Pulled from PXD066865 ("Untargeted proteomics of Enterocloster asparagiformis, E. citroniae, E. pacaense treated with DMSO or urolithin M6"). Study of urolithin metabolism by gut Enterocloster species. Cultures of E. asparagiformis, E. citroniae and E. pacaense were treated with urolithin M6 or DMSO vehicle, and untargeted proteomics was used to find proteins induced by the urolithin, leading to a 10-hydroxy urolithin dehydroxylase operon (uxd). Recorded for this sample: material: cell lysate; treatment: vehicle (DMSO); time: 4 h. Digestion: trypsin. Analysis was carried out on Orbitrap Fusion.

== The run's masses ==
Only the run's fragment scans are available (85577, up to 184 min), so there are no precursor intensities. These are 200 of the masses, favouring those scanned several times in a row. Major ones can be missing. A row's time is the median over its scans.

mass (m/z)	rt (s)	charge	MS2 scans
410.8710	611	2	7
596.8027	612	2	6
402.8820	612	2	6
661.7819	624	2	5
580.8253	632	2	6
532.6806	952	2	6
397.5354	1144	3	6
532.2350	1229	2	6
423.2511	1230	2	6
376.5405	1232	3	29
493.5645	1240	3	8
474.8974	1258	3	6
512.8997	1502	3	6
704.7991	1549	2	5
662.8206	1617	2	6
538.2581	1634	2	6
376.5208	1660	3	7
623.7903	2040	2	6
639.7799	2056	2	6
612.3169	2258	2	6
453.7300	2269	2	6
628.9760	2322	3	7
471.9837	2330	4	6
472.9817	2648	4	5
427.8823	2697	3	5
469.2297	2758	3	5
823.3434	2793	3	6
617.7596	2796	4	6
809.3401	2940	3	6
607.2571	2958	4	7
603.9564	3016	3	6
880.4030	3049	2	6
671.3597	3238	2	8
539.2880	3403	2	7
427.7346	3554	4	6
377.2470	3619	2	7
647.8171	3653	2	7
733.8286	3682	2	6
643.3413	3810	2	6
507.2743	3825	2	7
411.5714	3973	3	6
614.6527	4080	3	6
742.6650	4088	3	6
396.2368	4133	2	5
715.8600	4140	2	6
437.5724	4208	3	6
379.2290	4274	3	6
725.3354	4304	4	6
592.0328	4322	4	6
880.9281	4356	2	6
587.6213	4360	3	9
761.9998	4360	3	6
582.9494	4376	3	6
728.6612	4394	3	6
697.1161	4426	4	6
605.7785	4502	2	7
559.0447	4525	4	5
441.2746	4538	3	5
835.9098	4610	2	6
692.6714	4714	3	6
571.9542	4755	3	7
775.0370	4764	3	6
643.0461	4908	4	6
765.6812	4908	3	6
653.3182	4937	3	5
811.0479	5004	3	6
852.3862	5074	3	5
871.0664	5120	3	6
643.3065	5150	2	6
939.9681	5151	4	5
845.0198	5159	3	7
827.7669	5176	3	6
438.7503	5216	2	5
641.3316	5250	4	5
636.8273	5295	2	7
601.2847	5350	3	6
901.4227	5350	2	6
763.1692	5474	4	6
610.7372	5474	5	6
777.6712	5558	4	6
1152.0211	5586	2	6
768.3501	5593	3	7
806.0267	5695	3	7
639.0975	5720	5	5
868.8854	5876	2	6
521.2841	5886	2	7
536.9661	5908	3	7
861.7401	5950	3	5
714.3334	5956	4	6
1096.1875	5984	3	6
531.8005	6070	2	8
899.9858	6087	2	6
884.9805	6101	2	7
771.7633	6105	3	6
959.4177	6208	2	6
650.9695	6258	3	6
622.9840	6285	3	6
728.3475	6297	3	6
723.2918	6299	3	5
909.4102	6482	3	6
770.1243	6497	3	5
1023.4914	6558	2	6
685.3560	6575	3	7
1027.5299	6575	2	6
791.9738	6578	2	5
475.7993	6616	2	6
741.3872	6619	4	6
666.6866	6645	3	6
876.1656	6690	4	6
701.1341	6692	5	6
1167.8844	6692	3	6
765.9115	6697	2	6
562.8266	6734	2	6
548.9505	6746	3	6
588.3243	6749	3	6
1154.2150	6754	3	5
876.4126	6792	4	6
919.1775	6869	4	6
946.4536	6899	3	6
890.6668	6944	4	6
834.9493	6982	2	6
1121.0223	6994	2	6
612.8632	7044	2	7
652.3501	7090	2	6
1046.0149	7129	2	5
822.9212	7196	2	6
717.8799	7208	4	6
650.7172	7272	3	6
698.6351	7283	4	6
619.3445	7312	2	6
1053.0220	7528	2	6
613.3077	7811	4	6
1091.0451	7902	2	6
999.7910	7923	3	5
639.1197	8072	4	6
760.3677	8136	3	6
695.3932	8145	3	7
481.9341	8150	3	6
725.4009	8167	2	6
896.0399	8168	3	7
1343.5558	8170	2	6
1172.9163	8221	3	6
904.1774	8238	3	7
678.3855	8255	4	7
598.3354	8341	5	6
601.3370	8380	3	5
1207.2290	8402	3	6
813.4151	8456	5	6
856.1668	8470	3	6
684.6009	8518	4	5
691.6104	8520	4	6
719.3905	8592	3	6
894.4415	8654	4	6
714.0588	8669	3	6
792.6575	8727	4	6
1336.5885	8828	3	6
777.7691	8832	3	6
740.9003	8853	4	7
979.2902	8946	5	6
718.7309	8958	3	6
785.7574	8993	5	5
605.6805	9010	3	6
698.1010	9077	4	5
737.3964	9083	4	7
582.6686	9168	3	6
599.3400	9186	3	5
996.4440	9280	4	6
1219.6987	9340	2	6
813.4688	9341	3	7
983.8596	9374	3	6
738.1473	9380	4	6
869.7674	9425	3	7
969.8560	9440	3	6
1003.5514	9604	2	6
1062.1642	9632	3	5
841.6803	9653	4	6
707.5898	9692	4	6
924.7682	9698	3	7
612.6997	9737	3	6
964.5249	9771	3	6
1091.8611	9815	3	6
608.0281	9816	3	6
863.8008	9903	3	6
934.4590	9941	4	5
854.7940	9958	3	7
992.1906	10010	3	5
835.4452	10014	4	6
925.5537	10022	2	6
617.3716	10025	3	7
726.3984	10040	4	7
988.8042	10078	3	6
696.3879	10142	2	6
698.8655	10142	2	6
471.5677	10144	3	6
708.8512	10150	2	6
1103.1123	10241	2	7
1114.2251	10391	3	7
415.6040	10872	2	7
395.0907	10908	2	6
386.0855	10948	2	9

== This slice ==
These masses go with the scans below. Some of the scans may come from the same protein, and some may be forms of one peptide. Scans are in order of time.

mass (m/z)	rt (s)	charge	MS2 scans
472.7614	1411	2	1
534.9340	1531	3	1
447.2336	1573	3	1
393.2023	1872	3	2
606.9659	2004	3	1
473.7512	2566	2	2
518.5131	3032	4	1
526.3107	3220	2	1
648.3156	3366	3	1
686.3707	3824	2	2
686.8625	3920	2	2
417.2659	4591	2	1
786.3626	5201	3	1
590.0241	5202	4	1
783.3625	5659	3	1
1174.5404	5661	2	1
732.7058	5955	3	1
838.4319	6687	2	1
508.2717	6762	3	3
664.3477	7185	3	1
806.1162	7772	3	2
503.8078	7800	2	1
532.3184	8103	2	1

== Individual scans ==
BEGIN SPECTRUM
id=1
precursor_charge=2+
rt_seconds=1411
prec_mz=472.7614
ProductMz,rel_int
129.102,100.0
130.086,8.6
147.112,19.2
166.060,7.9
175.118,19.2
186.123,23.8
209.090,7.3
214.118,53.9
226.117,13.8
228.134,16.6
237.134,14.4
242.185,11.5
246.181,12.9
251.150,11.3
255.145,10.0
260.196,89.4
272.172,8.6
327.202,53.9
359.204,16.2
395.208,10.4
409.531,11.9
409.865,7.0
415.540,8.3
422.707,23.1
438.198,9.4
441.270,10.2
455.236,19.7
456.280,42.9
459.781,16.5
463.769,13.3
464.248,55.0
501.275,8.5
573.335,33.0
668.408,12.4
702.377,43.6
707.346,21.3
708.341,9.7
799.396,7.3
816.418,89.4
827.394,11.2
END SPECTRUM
Annotation: 175.118: y1, 272.172: y2, 359.204: y3, 573.335: y5, 702.377: y6, 816.418: y7, 255.145: y2-NH3, 228.134: y4-NH3(2+), 799.396: y7-NH3, 226.117: b2-NH3, 464.248: precursor-NH3(2+)
Match: KNETISPR
Estimated confidence: 99%
Source protein: 2-dehydropantoate 2-reductase (ABID13_003530, A0ABV2G0S0, Enterocloster citroniae)

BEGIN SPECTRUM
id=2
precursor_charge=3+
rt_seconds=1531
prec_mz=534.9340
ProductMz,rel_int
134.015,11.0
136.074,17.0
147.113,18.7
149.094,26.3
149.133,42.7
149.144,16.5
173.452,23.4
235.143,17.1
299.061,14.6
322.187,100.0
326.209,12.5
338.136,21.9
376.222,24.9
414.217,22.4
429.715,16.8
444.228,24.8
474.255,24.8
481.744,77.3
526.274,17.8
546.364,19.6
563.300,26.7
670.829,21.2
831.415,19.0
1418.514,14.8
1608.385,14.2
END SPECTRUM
Annotation: -
Match: none found

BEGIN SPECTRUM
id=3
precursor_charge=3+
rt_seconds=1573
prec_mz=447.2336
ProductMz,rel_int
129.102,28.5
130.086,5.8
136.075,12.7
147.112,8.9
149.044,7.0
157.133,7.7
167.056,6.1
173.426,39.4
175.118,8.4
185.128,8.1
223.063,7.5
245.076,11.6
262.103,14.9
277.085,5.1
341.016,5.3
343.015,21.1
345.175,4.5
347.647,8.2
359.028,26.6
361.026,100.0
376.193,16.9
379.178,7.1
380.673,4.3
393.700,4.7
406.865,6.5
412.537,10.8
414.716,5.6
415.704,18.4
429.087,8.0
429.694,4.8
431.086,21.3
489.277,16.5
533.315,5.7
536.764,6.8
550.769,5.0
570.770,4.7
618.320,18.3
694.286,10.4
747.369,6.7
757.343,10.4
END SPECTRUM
Annotation: -
Match: no peptide assigned

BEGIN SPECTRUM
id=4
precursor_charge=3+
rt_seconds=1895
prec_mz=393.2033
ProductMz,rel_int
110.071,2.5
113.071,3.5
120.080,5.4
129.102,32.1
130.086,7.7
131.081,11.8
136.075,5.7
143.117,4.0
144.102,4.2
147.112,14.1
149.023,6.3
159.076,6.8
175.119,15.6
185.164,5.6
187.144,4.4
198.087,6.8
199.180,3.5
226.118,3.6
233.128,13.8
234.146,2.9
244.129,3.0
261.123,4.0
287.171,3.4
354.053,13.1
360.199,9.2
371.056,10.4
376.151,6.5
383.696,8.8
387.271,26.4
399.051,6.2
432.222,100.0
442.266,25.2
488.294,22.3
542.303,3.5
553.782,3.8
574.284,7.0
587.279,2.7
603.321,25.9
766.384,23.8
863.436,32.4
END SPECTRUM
Annotation: 175.119: y1, 360.199: y3, 488.294: y4, 603.321: y5, 766.384: y6, 383.696: y6(2+), 863.436: y7, 432.222: y7(2+), 553.782: y10(2+), 159.076: b2, 198.087: b3-H2O, 131.081: a2, 233.128: internal-PY-CO, 244.129: internal-DK, 261.123: internal-PY, 376.151: internal-PYD, 136.075: imm Y
Match: ASGVPYDKGQR
Estimated confidence: 99%
Source protein: ABC transporter permease (WMQ36_22415, A0ABV1DBH4, Enterocloster hominis)

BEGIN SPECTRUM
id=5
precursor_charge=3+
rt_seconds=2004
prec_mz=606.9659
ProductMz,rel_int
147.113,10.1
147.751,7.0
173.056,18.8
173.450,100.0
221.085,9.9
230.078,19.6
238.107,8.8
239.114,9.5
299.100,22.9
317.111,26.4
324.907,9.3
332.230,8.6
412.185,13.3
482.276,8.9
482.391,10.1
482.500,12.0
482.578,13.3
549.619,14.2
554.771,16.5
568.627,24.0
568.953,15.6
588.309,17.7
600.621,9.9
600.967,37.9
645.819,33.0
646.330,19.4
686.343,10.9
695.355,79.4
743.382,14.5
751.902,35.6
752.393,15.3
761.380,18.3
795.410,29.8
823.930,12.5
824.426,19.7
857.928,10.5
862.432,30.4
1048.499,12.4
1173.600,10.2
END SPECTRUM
Annotation: 147.113: y1, 761.380: y7, 862.432: y8, 588.309: y11(2+), 645.819: y12(2+), 695.355: y13(2+), 751.902: y14(2+), 795.410: y15(2+), 823.930: y16(2+), 549.619: y16(3+), 568.627: y17(3+), 173.056: b2, 230.078: b3, 317.111: b4, 743.382: y7-H2O, 686.343: y13-H2O(2+), 299.100: b4-H2O, 412.185: b5-H2O, 600.967: precursor-H2O(3+), 824.426: y16(2+) isotope
Match: DGGSLVDKNATDNKGAEK
Estimated confidence: 99%
Source protein: Alpha-glucosidase (ABID13_002173, A0ABV2FX00, Enterocloster citroniae)

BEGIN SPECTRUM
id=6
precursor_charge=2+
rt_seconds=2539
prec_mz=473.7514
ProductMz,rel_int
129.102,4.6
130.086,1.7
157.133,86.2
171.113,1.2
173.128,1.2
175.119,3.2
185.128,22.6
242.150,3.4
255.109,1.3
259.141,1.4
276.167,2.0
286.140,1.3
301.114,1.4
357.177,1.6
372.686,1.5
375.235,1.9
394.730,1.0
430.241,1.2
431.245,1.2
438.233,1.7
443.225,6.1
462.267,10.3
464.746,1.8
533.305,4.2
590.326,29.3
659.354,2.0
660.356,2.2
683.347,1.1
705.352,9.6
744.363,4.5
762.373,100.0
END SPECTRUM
Annotation: 175.119: y1, 276.167: y2, 375.235: y3, 462.267: y4, 533.305: y5, 590.326: y6, 705.352: y7, 762.373: y8, 438.233: y9(2+), 185.128: b2, 242.150: b3, 357.177: b4, 259.141: y2-NH3, 744.363: y8-H2O, 372.686: y8-H2O(2+), 157.133: a2, 464.746: precursor-H2O(2+), 171.113: internal-IG, 286.140: internal-IGD, 301.114: internal-GDGA
Match: AIGDGASVTR
Estimated confidence: 99%
Source protein: FAD-dependent dehydrogenase (ABID13_002076, A0A3E2VR16, Enterocloster citroniae)

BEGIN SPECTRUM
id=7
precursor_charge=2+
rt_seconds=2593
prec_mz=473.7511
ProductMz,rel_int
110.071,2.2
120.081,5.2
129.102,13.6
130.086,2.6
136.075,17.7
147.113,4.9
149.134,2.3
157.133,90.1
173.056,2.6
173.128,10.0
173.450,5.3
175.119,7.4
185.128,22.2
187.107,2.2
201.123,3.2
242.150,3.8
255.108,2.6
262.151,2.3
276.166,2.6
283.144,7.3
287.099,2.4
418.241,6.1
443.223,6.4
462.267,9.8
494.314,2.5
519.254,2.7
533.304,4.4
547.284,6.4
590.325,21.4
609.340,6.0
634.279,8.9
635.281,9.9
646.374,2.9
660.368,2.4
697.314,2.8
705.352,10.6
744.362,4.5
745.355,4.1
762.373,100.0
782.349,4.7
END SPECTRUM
The same precursor as scan 6. Shared peaks include that scan's b3, y1, y2, y4, y5, y6, y7 and y8.
Annotation: 175.119: y1, 276.166: y2, 462.267: y4, 533.304: y5, 590.325: y6, 705.352: y7, 762.373: y8, 185.128: b2, 242.150: b3, 744.362: y8-H2O, 157.133: a2, 173.056: internal-GD, 173.128: internal-VT-CO, 187.107: internal-SV, 201.123: internal-VT
Match: AIGDGASVTR
Estimated confidence: 99%
Source protein: FAD-dependent dehydrogenase (ABID13_002076, A0A3E2VR16, Enterocloster citroniae)

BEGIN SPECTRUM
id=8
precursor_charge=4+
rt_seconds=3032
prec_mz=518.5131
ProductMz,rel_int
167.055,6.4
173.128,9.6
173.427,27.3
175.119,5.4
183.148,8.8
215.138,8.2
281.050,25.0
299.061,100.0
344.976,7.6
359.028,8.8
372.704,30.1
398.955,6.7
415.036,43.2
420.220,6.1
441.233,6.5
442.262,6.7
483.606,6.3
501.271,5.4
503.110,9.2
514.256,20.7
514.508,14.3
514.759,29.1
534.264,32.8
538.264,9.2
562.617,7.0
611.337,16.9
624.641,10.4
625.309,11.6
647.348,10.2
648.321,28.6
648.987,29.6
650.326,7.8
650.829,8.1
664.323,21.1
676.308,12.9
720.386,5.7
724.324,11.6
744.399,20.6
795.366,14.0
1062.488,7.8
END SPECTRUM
Annotation: 175.119: y1, 420.220: y4, 534.264: y5, 647.348: y6, 744.399: y7, 372.704: y7(2+), 441.233: y8(2+), 562.617: y15(3+), 624.641: y17(3+), 648.321: y18(3+), 664.323: b12(2+), 514.256: precursor-NH3(4+), 514.508: precursor-NH3(4+) isotope, 514.759: precursor-NH3(4+) 2nd isotope
Match: KAADGEYRDIAHPINSGTR
Estimated confidence: 99%
Source protein: Putative septation protein SpoVG (spoVG, C0CUS4, [Clostridium] asparagiforme)

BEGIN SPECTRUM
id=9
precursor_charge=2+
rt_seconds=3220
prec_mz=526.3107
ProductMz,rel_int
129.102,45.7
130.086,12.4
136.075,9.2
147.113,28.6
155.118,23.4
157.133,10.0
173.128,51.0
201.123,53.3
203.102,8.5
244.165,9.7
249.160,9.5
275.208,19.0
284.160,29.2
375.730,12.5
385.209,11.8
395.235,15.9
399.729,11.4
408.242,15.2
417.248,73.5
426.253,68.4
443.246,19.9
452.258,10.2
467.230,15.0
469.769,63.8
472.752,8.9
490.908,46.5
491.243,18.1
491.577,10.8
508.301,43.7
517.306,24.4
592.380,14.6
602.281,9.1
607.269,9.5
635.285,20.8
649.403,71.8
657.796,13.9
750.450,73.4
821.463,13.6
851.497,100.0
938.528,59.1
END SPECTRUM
Annotation: 147.113: y1, 275.208: y2, 592.380: y5, 649.403: y6, 750.450: y7, 375.730: y7(2+), 851.497: y8, 426.253: y8(2+), 938.528: y9, 469.769: y9(2+), 201.123: b2, 129.102: y1-H2O, 130.086: y1-NH3, 417.248: y8-H2O(2+), 284.160: b3-H2O, 385.209: b4-H2O, 173.128: a2, 517.306: precursor-H2O(2+), 203.102: internal-TT
Match: LSTTGGFLKK
Estimated confidence: 99%
Source protein: Transcriptional regulator (ABID13_004964, A0A3E2VGQ6, Enterocloster citroniae)

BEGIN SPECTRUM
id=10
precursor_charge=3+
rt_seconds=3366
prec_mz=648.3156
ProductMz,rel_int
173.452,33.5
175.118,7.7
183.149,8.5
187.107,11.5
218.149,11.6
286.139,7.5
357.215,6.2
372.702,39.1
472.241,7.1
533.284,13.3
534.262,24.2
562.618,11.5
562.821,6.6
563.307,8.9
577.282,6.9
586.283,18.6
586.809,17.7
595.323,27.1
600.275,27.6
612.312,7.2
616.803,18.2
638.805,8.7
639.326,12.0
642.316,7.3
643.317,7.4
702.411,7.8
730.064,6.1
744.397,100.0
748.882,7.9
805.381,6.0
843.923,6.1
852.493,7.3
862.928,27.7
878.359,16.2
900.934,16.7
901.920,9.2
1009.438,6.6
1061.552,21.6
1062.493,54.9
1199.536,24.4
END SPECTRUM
Compared with scan 8, this peptide measures about 128.10 Da lighter. Recurring here: scan 8's y1, y5, y7, y7(2+) and y15(3+). Shifted by that mass, divided by the ion's charge: that scan's b12(2+) to 600.275 (b11(2+) here).
Annotation: 175.118: y1, 534.262: y5, 744.397: y7, 372.702: y7(2+), 533.284: y10(2+), 562.618: y15(3+), 900.934: y16(2+), 878.359: b8, 1062.493: b10, 1199.536: b11, 600.275: b11(2+), 642.316: precursor-H2O(3+)
Match: AADGEYRDIAHPINSGTR
Estimated confidence: 90%
Source protein: Putative septation protein SpoVG (spoVG, C0CUS4, [Clostridium] asparagiforme)

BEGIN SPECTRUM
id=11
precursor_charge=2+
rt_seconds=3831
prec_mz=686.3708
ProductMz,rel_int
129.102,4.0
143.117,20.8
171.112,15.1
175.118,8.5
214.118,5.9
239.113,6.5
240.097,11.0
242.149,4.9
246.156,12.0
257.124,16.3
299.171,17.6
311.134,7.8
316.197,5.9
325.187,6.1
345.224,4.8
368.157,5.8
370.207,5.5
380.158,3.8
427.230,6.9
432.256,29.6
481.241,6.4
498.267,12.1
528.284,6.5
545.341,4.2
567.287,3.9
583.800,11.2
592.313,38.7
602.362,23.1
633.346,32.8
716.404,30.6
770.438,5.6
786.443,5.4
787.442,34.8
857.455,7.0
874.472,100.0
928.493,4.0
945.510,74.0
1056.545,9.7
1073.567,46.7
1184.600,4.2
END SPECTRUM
Annotation: 175.118: y1, 246.156: y2, 345.224: y3, 432.256: y4, 545.341: y5, 602.362: y6, 716.404: y7, 787.442: y8, 874.472: y9, 945.510: y10, 1073.567: y11, 171.112: b2, 299.171: b3, 427.230: b4, 498.267: b5, 1056.545: y11-NH3, 528.284: y11-H2O(2+), 1184.600: y12-NH3, 592.313: y12-H2O(2+), 481.241: b5-NH3, 567.287: b6-H2O, 143.117: a2, 242.149: internal-LQ, 257.124: internal-QQ, 370.207: internal-LQQ
Match: GLQQASANGISVAR
Estimated confidence: 99%
Source protein: FAD-dependent dehydrogenase (ABID13_002076, A0A3E2VR16, Enterocloster citroniae)

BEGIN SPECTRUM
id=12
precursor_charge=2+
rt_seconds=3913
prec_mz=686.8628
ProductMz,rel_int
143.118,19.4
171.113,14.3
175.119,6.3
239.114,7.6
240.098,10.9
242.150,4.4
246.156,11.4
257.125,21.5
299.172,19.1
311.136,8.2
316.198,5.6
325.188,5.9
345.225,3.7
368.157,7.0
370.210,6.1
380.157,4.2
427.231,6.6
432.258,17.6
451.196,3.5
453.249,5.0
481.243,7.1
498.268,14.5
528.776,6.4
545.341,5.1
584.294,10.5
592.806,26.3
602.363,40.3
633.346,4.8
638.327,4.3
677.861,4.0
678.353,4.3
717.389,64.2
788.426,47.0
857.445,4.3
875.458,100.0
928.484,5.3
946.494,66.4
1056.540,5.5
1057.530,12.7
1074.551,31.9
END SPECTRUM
Against scan 11, this peptide measures about 0.98 Da heavier. The peaks in common include scan 11's b4, b5, y1, y2, y3, y4, y5 and y6. Moved by the same mass: that scan's y7 to 717.389, y8 to 788.426, y9 to 875.458, y10 to 946.494, y11 to 1074.551.
Annotation: 175.119: y1, 246.156: y2, 345.225: y3, 432.258: y4, 545.341: y5, 602.363: y6, 717.389: y7, 788.426: y8, 875.458: y9, 946.494: y10, 1074.551: y11, 171.113: b2, 299.172: b3, 427.231: b4, 498.268: b5, 857.445: y9-H2O, 928.484: y10-H2O, 1056.540: y11-H2O, 1057.530: y11-NH3, 528.776: y11-H2O(2+), 592.806: y12-H2O(2+), 481.243: b5-NH3, 638.327: b7-H2O, 143.118: a2, 677.861: precursor-H2O(2+), 678.353: precursor-NH3(2+), 242.150: internal-LQ, 257.125: internal-QQ, 370.210: internal-LQQ
Match: GLQQASAN[+0.9840]GISVAR
Estimated confidence: 99%
Source protein: FAD-dependent dehydrogenase (ABID13_002076, A0A3E2VR16, Enterocloster citroniae)

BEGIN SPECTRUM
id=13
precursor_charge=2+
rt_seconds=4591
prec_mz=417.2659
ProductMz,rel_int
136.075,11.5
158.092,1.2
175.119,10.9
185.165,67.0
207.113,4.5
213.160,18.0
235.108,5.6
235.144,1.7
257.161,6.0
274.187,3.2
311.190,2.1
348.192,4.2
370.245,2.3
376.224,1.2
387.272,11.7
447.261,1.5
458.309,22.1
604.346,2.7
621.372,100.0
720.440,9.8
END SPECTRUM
Annotation: 175.119: y1, 274.187: y2, 387.272: y3, 458.309: y4, 621.372: y5, 311.190: y5(2+), 720.440: y6, 213.160: b2, 376.224: b3, 447.261: b4, 158.092: y1-NH3, 257.161: y2-NH3, 370.245: y3-NH3, 604.346: y5-NH3, 185.165: a2, 207.113: internal-YA-CO, 235.108: internal-YA, 348.192: internal-YAI, 136.075: imm Y
Match: LVYAIVR
Estimated confidence: 99%
Source protein: Transcriptional regulator (ABID13_004964, A0A3E2VGQ6, Enterocloster citroniae)

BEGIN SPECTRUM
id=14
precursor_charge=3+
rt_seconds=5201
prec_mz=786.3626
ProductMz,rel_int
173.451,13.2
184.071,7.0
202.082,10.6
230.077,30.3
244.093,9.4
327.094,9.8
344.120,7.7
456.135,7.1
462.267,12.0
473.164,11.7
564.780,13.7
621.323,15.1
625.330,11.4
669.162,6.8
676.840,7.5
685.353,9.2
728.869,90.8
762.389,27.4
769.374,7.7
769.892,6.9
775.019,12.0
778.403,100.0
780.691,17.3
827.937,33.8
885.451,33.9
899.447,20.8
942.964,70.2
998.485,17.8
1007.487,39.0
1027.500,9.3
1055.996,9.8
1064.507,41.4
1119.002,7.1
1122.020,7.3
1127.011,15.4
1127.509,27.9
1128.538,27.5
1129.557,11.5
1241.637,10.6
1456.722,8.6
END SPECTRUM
Annotation: 462.267: y4, 625.330: y5, 762.389: y6, 899.447: y7, 1027.500: y8, 564.780: y9(2+), 1241.637: y10, 621.323: y10(2+), 685.353: y11(2+), 1456.722: y12, 728.869: y12(2+), 778.403: y13(2+), 827.937: y14(2+), 885.451: y15(2+), 942.964: y16(2+), 1007.487: y17(2+), 1064.507: y18(2+), 1122.020: y19(2+), 230.077: b2, 344.120: b3, 473.164: b4, 676.840: y11-NH3(2+), 769.892: y13-NH3(2+), 998.485: y17-H2O(2+), 1055.996: y18-NH3(2+), 327.094: b3-NH3, 456.135: b4-NH3, 202.082: a2, 780.691: precursor-NH3(3+), 244.093: internal-NE
Match: NDNEDDVVSQLTQHHYSVTR
Estimated confidence: 99%
Source protein: Transcriptional regulator (ABID13_004964, A0A3E2VGQ6, Enterocloster citroniae)

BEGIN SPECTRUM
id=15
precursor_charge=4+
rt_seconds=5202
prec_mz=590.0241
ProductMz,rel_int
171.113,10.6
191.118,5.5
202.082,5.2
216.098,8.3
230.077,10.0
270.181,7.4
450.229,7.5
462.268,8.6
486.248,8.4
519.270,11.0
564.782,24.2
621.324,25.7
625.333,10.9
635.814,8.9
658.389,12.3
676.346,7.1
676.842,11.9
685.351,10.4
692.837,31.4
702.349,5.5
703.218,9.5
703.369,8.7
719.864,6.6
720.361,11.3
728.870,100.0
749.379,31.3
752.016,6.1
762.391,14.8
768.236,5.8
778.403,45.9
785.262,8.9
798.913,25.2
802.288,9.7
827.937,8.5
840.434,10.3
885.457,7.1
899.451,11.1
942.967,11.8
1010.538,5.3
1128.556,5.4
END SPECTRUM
Same neutral mass as scan 14, at another charge and at about the same time. Shared peaks include scan 14's y9(2+), y10(2+), y11(2+), y12(2+), y13(2+), y14(2+), y15(2+) and y16(2+).
Annotation: 462.268: y4, 625.333: y5, 762.391: y6, 899.451: y7, 450.229: y7(2+), 1128.556: y9, 564.782: y9(2+), 621.324: y10(2+), 685.351: y11(2+), 728.870: y12(2+), 486.248: y12(3+), 778.403: y13(2+), 519.270: y13(3+), 827.937: y14(2+), 885.457: y15(2+), 942.967: y16(2+), 230.077: b2, 703.218: b6, 802.288: b7, 676.346: y11-H2O(2+), 676.842: y11-NH3(2+), 719.864: y12-H2O(2+), 720.361: y12-NH3(2+), 785.262: b7-NH3, 202.082: a2, 216.098: internal-SQ
Match: NDNEDDVVSQLTQHHYSVTR
Estimated confidence: 99%
Source protein: Transcriptional regulator (ABID13_004964, A0A3E2VGQ6, Enterocloster citroniae)

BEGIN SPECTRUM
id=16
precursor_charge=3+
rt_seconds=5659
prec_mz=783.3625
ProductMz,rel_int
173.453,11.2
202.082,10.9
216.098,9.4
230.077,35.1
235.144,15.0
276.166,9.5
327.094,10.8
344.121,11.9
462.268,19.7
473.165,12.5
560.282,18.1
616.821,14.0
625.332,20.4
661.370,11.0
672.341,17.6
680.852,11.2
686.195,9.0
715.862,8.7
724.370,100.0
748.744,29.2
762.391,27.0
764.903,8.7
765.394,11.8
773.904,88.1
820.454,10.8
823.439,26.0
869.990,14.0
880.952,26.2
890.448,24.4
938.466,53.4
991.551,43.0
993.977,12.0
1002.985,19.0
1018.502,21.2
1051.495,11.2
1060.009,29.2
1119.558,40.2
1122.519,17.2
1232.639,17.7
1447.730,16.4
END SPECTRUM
Annotation: 276.166: y2, 462.268: y4, 625.332: y5, 762.391: y6, 890.448: y7, 1018.502: y8, 1119.558: y9, 560.282: y9(2+), 1232.639: y10, 616.821: y10(2+), 680.852: y11(2+), 1447.730: y12, 724.370: y12(2+), 773.904: y13(2+), 823.439: y14(2+), 880.952: y15(2+), 938.466: y16(2+), 1002.985: y17(2+), 1060.009: y18(2+), 230.077: b2, 344.121: b3, 473.165: b4, 672.341: y11-NH3(2+), 715.862: y12-NH3(2+), 764.903: y13-H2O(2+), 765.394: y13-NH3(2+), 993.977: y17-H2O(2+), 1051.495: y18-NH3(2+), 327.094: b3-NH3, 686.195: b6-NH3, 202.082: a2, 216.098: internal-SQ
Match: NDNEDDVVSQLTQQHYSVTR
Estimated confidence: 99%
Source protein: a variant or close relative of Transcriptional regulator (ABID13_004964, A0A3E2VGQ6, Enterocloster citroniae)

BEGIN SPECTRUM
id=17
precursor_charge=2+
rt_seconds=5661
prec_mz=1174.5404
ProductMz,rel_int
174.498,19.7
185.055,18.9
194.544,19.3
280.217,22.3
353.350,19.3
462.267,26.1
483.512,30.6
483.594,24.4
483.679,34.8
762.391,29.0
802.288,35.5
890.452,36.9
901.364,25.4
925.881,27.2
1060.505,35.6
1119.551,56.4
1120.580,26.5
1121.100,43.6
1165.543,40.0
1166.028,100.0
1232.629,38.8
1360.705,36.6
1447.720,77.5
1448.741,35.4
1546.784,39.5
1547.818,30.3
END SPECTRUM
The same neutral mass as scan 16, in a different charge state and at about the same time. The peaks in common include that scan's y4, y6, y7, y9, y10 and y12.
Annotation: 462.267: y4, 762.391: y6, 890.452: y7, 1119.551: y9, 1232.629: y10, 1360.705: y11, 1447.720: y12, 1546.784: y13, 802.288: b7, 901.364: b8, 1165.543: precursor-H2O(2+), 1166.028: precursor-NH3(2+)
Match: NDNEDDVVSQLTQQHYSVTR
Estimated confidence: 90%
Source protein: a variant or close relative of Transcriptional regulator (ABID13_004964, A0A3E2VGQ6, Enterocloster citroniae)

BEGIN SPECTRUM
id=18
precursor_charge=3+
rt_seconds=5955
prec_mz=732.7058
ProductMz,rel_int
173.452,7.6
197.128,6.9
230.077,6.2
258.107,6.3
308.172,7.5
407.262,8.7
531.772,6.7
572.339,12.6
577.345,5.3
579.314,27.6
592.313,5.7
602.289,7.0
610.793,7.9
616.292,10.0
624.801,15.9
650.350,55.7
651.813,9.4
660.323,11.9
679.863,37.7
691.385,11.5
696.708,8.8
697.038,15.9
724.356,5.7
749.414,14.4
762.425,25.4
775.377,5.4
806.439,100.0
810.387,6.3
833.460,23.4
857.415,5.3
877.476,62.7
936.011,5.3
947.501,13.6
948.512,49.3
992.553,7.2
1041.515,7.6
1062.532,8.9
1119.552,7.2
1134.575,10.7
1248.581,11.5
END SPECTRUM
Annotation: 407.262: y3, 579.314: y5, 650.350: y6, 749.414: y7, 806.439: y8, 877.476: y9, 948.512: y10, 1134.575: y12, 810.387: y17(2+), 308.172: b3, 577.345: b6, 691.385: b7, 762.425: b8, 833.460: b9, 947.501: b10, 1062.532: b11, 531.772: b11(2+), 1119.552: b12, 1248.581: b13, 624.801: b13(2+), 660.323: b14(2+), 724.356: b16(2+), 616.292: b13-NH3(2+), 651.813: b14-NH3(2+), 230.077: internal-ND, 258.107: internal-GEA
Match: VAHVGLNAANDGEAAGVAGDFLK
Estimated confidence: 99%
Source protein: VOC domain-containing protein (CLOSTASPAR_04718, C0D622, [Clostridium] asparagiforme)

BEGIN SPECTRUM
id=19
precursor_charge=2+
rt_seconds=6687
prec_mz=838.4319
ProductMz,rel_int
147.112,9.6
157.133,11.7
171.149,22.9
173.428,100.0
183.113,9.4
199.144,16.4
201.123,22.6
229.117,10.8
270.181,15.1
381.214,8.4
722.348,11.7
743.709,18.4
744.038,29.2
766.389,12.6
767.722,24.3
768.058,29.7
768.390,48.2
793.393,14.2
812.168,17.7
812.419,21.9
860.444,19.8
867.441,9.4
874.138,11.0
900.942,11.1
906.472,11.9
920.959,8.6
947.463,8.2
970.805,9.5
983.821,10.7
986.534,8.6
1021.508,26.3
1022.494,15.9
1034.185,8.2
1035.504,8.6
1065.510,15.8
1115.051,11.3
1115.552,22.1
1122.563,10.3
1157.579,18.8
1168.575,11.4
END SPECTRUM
Annotation: -
Match: no peptide assigned

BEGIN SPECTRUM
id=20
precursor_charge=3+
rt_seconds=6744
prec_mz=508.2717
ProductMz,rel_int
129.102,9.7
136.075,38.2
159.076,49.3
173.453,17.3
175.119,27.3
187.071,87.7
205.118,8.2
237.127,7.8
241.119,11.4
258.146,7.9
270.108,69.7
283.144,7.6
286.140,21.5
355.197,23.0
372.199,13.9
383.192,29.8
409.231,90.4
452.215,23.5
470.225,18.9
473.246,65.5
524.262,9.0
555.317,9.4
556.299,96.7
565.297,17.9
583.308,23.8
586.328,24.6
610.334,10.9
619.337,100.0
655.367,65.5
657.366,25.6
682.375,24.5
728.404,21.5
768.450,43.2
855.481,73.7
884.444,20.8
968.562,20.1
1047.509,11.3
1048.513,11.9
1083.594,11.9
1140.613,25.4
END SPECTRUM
Annotation: 175.119: y1, 409.231: y3, 205.118: y3(2+), 556.299: y4, 655.367: y5, 768.450: y6, 855.481: y7, 968.562: y8, 1083.594: y9, 1140.613: y10, 619.337: y11(2+), 187.071: b2, 286.140: b3, 383.192: b4, 610.334: y11-H2O(2+), 159.076: a2, 258.146: a3, 355.197: a4, 270.108: internal-PGD, 470.225: internal-PGDLS, 583.308: internal-PGDLSL
Match: DAVPGDLSLVFPHR
Estimated confidence: 99%
Source protein: FAD-dependent dehydrogenase (ABID13_002076, A0A3E2VR16, Enterocloster citroniae)

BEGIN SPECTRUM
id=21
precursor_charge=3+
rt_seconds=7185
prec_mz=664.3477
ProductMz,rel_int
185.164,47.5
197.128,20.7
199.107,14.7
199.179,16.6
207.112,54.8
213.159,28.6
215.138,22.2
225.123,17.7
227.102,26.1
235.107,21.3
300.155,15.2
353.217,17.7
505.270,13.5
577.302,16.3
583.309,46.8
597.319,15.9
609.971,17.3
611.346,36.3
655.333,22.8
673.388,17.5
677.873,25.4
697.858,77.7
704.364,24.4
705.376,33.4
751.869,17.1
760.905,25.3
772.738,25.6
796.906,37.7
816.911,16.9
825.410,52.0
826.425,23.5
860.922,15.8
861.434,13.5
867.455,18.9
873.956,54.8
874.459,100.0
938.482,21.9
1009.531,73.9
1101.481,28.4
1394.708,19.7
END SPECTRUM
Annotation: 1394.708: y11, 697.858: y11(2+), 796.906: y13(2+), 300.155: b3, 597.319: b6, 225.123: b2-H2O, 215.138: a2
Match: ELGVPTPYNELFYHAIK
Estimated confidence: 60%
Source protein: 2-dehydropantoate 2-reductase (ABID13_003530, A0ABV2G0S0, Enterocloster citroniae), if the peptide is right

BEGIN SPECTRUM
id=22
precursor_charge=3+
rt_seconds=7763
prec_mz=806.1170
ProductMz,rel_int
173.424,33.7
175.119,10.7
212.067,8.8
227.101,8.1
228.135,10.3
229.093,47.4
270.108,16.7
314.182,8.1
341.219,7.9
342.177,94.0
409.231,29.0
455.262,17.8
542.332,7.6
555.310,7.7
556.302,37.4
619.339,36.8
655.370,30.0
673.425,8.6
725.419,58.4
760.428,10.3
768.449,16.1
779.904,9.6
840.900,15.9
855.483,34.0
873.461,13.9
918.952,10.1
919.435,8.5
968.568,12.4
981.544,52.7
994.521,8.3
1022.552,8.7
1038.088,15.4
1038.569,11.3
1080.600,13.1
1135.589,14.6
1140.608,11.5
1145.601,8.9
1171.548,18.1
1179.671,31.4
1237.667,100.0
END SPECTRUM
Relative to scan 20, this peptide measures about 893.54 Da heavier. Recurring here: that scan's y3, y4, y5, y6, y7, y8, y10 and y11(2+). Shifted by that mass: scan 20's b2 to 1080.600 (b10 here), b3 to 1179.671 (b11 here).
Annotation: 175.119: y1, 409.231: y3, 556.302: y4, 655.370: y5, 768.449: y6, 855.483: y7, 968.568: y8, 1140.608: y10, 1237.667: y11, 619.339: y11(2+), 981.544: y18(2+), 1038.088: y19(2+), 229.093: b2, 342.177: b3, 455.262: b4, 1080.600: b10, 1179.671: b11, 212.067: b2-NH3, 314.182: a3, 228.135: internal-NL, 270.108: internal-PGD, 341.219: internal-NLI, 555.310: internal-PTLKD
Match: NNLIPTLKDAVPGDLSLVFPHR
Estimated confidence: 99%
Source protein: FAD-dependent dehydrogenase (ABID13_002076, A0A3E2VR16, Enterocloster citroniae)

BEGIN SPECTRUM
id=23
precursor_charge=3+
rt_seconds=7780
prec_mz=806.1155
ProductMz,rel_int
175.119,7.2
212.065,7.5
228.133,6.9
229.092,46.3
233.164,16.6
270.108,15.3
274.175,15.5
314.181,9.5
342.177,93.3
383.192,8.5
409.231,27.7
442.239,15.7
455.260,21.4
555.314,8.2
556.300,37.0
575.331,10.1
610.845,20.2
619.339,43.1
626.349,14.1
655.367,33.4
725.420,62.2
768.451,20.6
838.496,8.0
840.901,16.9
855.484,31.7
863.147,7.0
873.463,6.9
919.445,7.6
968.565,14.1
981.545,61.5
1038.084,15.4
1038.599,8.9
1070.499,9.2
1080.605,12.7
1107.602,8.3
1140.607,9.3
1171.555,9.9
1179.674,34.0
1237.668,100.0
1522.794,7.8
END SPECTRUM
The same precursor as scan 22 and at about the same time. Shared peaks include that scan's y6, y7, y8, y10, y11, y11(2+), y18(2+) and y19(2+).
Annotation: 175.119: y1, 409.231: y3, 556.300: y4, 655.367: y5, 768.451: y6, 855.484: y7, 968.565: y8, 1140.607: y10, 1237.668: y11, 619.339: y11(2+), 1522.794: y14, 981.545: y18(2+), 1038.084: y19(2+), 229.092: b2, 342.177: b3, 455.260: b4, 1080.605: b10, 1179.674: b11, 212.065: b2-NH3, 314.181: a3, 228.133: internal-NL, 270.108: internal-PGD, 383.192: internal-DAVP, 555.314: internal-PTLKD, 626.349: internal-PTLKDA
Match: NNLIPTLKDAVPGDLSLVFPHR
Estimated confidence: 99%
Source protein: FAD-dependent dehydrogenase (ABID13_002076, A0A3E2VR16, Enterocloster citroniae)

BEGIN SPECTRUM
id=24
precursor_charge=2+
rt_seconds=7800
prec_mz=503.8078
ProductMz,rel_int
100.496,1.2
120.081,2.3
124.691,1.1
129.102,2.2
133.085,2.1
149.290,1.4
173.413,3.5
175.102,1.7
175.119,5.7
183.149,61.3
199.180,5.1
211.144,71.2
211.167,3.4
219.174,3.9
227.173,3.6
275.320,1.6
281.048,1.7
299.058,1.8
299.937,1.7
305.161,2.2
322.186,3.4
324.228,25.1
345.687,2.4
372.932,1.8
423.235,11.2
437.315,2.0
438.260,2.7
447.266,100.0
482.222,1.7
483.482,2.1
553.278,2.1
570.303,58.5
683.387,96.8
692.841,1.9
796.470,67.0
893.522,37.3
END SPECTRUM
Annotation: 175.119: y1, 322.186: y2, 423.235: y3, 570.303: y4, 683.387: y5, 796.470: y6, 893.522: y7, 447.266: y7(2+), 211.144: b2, 324.228: b3, 437.315: b4, 305.161: y2-NH3, 553.278: y4-NH3, 438.260: y7-H2O(2+), 183.149: a2, 199.180: internal-LL-CO, 227.173: internal-LL, 120.081: imm F
Match: IPLLFTFR
Estimated confidence: 99%
Source protein: 3-dehydroquinate dehydratase (aroD, A0ABV2FRG0, Enterocloster citroniae)

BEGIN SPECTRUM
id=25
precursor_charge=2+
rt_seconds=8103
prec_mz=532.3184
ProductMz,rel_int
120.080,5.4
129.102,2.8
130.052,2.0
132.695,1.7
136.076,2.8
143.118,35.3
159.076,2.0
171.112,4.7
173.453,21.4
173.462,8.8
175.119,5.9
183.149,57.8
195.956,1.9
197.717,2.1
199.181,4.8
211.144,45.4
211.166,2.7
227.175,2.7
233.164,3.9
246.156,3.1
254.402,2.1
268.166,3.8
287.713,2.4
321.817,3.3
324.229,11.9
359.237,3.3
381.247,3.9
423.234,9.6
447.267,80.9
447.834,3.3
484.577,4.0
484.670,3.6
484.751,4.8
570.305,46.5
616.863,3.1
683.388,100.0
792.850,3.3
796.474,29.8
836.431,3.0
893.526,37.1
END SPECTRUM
Against scan 24, the neutral mass is about 57.02 Da heavier. Shared peaks include scan 24's y1, y3, y4, y5, y6, y7 and y7(2+). Moved by the same mass: scan 24's b2 to 268.166 (b3 here), b3 to 381.247 (b4 here).
Annotation: 175.119: y1, 423.234: y3, 570.305: y4, 683.388: y5, 796.474: y6, 893.526: y7, 447.267: y7(2+), 171.112: b2, 268.166: b3, 381.247: b4, 143.118: a2, 183.149: internal-IP-CO, 199.181: internal-LL-CO, 211.144: internal-IP, 227.175: internal-LL, 324.229: internal-IPL, 120.080: imm F
Match: GIPLLFTFR
Estimated confidence: 99%
Source protein: 3-dehydroquinate dehydratase (aroD, A0ABV2FRG0, Enterocloster citroniae)

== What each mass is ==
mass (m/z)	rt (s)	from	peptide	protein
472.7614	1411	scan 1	KNETISPR	2-dehydropantoate 2-reductase (A0ABV2G0S0)
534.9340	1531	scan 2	unassigned	-
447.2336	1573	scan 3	unassigned	-
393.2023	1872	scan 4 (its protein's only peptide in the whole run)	ASGVPYDKGQR	ABC transporter permease (A0ABV1DBH4) (rests on one peptide)
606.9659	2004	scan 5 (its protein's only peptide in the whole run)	DGGSLVDKNATDNKGAEK	Alpha-glucosidase (A0ABV2FX00) (rests on one peptide)
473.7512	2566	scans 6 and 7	AIGDGASVTR	FAD-dependent dehydrogenase (A0A3E2VR16)
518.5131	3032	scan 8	KAADGEYRDIAHPINSGTR	spoVG
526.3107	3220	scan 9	LSTTGGFLKK	Transcriptional regulator (A0A3E2VGQ6)
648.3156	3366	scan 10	AADGEYRDIAHPINSGTR	spoVG
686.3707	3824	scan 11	GLQQASANGISVAR	FAD-dependent dehydrogenase (A0A3E2VR16)
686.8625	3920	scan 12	GLQQASAN[+0.9840]GISVAR	FAD-dependent dehydrogenase (A0A3E2VR16)
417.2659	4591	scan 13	LVYAIVR	Transcriptional regulator (A0A3E2VGQ6)
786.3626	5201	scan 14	NDNEDDVVSQLTQHHYSVTR	Transcriptional regulator (A0A3E2VGQ6)
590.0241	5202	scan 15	NDNEDDVVSQLTQHHYSVTR	Transcriptional regulator (A0A3E2VGQ6)
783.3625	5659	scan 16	NDNEDDVVSQLTQQHYSVTR	a variant or close relative of Transcriptional regulator (A0A3E2VGQ6)
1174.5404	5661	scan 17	NDNEDDVVSQLTQQHYSVTR	a variant or close relative of Transcriptional regulator (A0A3E2VGQ6)
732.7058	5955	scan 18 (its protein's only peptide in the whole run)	VAHVGLNAANDGEAAGVAGDFLK	VOC domain-containing protein (C0D622) (rests on one peptide)
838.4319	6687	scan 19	unassigned	-
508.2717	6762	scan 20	DAVPGDLSLVFPHR	FAD-dependent dehydrogenase (A0A3E2VR16)
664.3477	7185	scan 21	ELGVPTPYNELFYHAIK (uncertain)	2-dehydropantoate 2-reductase (A0ABV2G0S0), if the peptide is right
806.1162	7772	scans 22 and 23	NNLIPTLKDAVPGDLSLVFPHR	FAD-dependent dehydrogenase (A0A3E2VR16)
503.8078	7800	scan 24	IPLLFTFR	aroD
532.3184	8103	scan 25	GIPLLFTFR	aroD

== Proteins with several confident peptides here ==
- Scans 6, 7, 11, 12, 20, 22 and 23: 4 peptides of FAD-dependent dehydrogenase (ABID13_002076, A0A3E2VR16, Enterocloster citroniae). These scans cover residues 364-385 and 438-461 of its 469 residues.
- Scans 8 and 10: 2 peptides of Putative septation protein SpoVG (spoVG, C0CUS4, [Clostridium] asparagiforme). These scans cover residues 51-69 of its 95 residues.
- Scans 9, 13, 14, 15, 16 and 17: 4 peptides of Transcriptional regulator (ABID13_004964, A0A3E2VGQ6, Enterocloster citroniae) or of its close relatives.
- Scans 24 and 25: 2 peptides of 3-dehydroquinate dehydratase (aroD, A0ABV2FRG0, Enterocloster citroniae). These scans cover residues 74-82 of its 254 residues.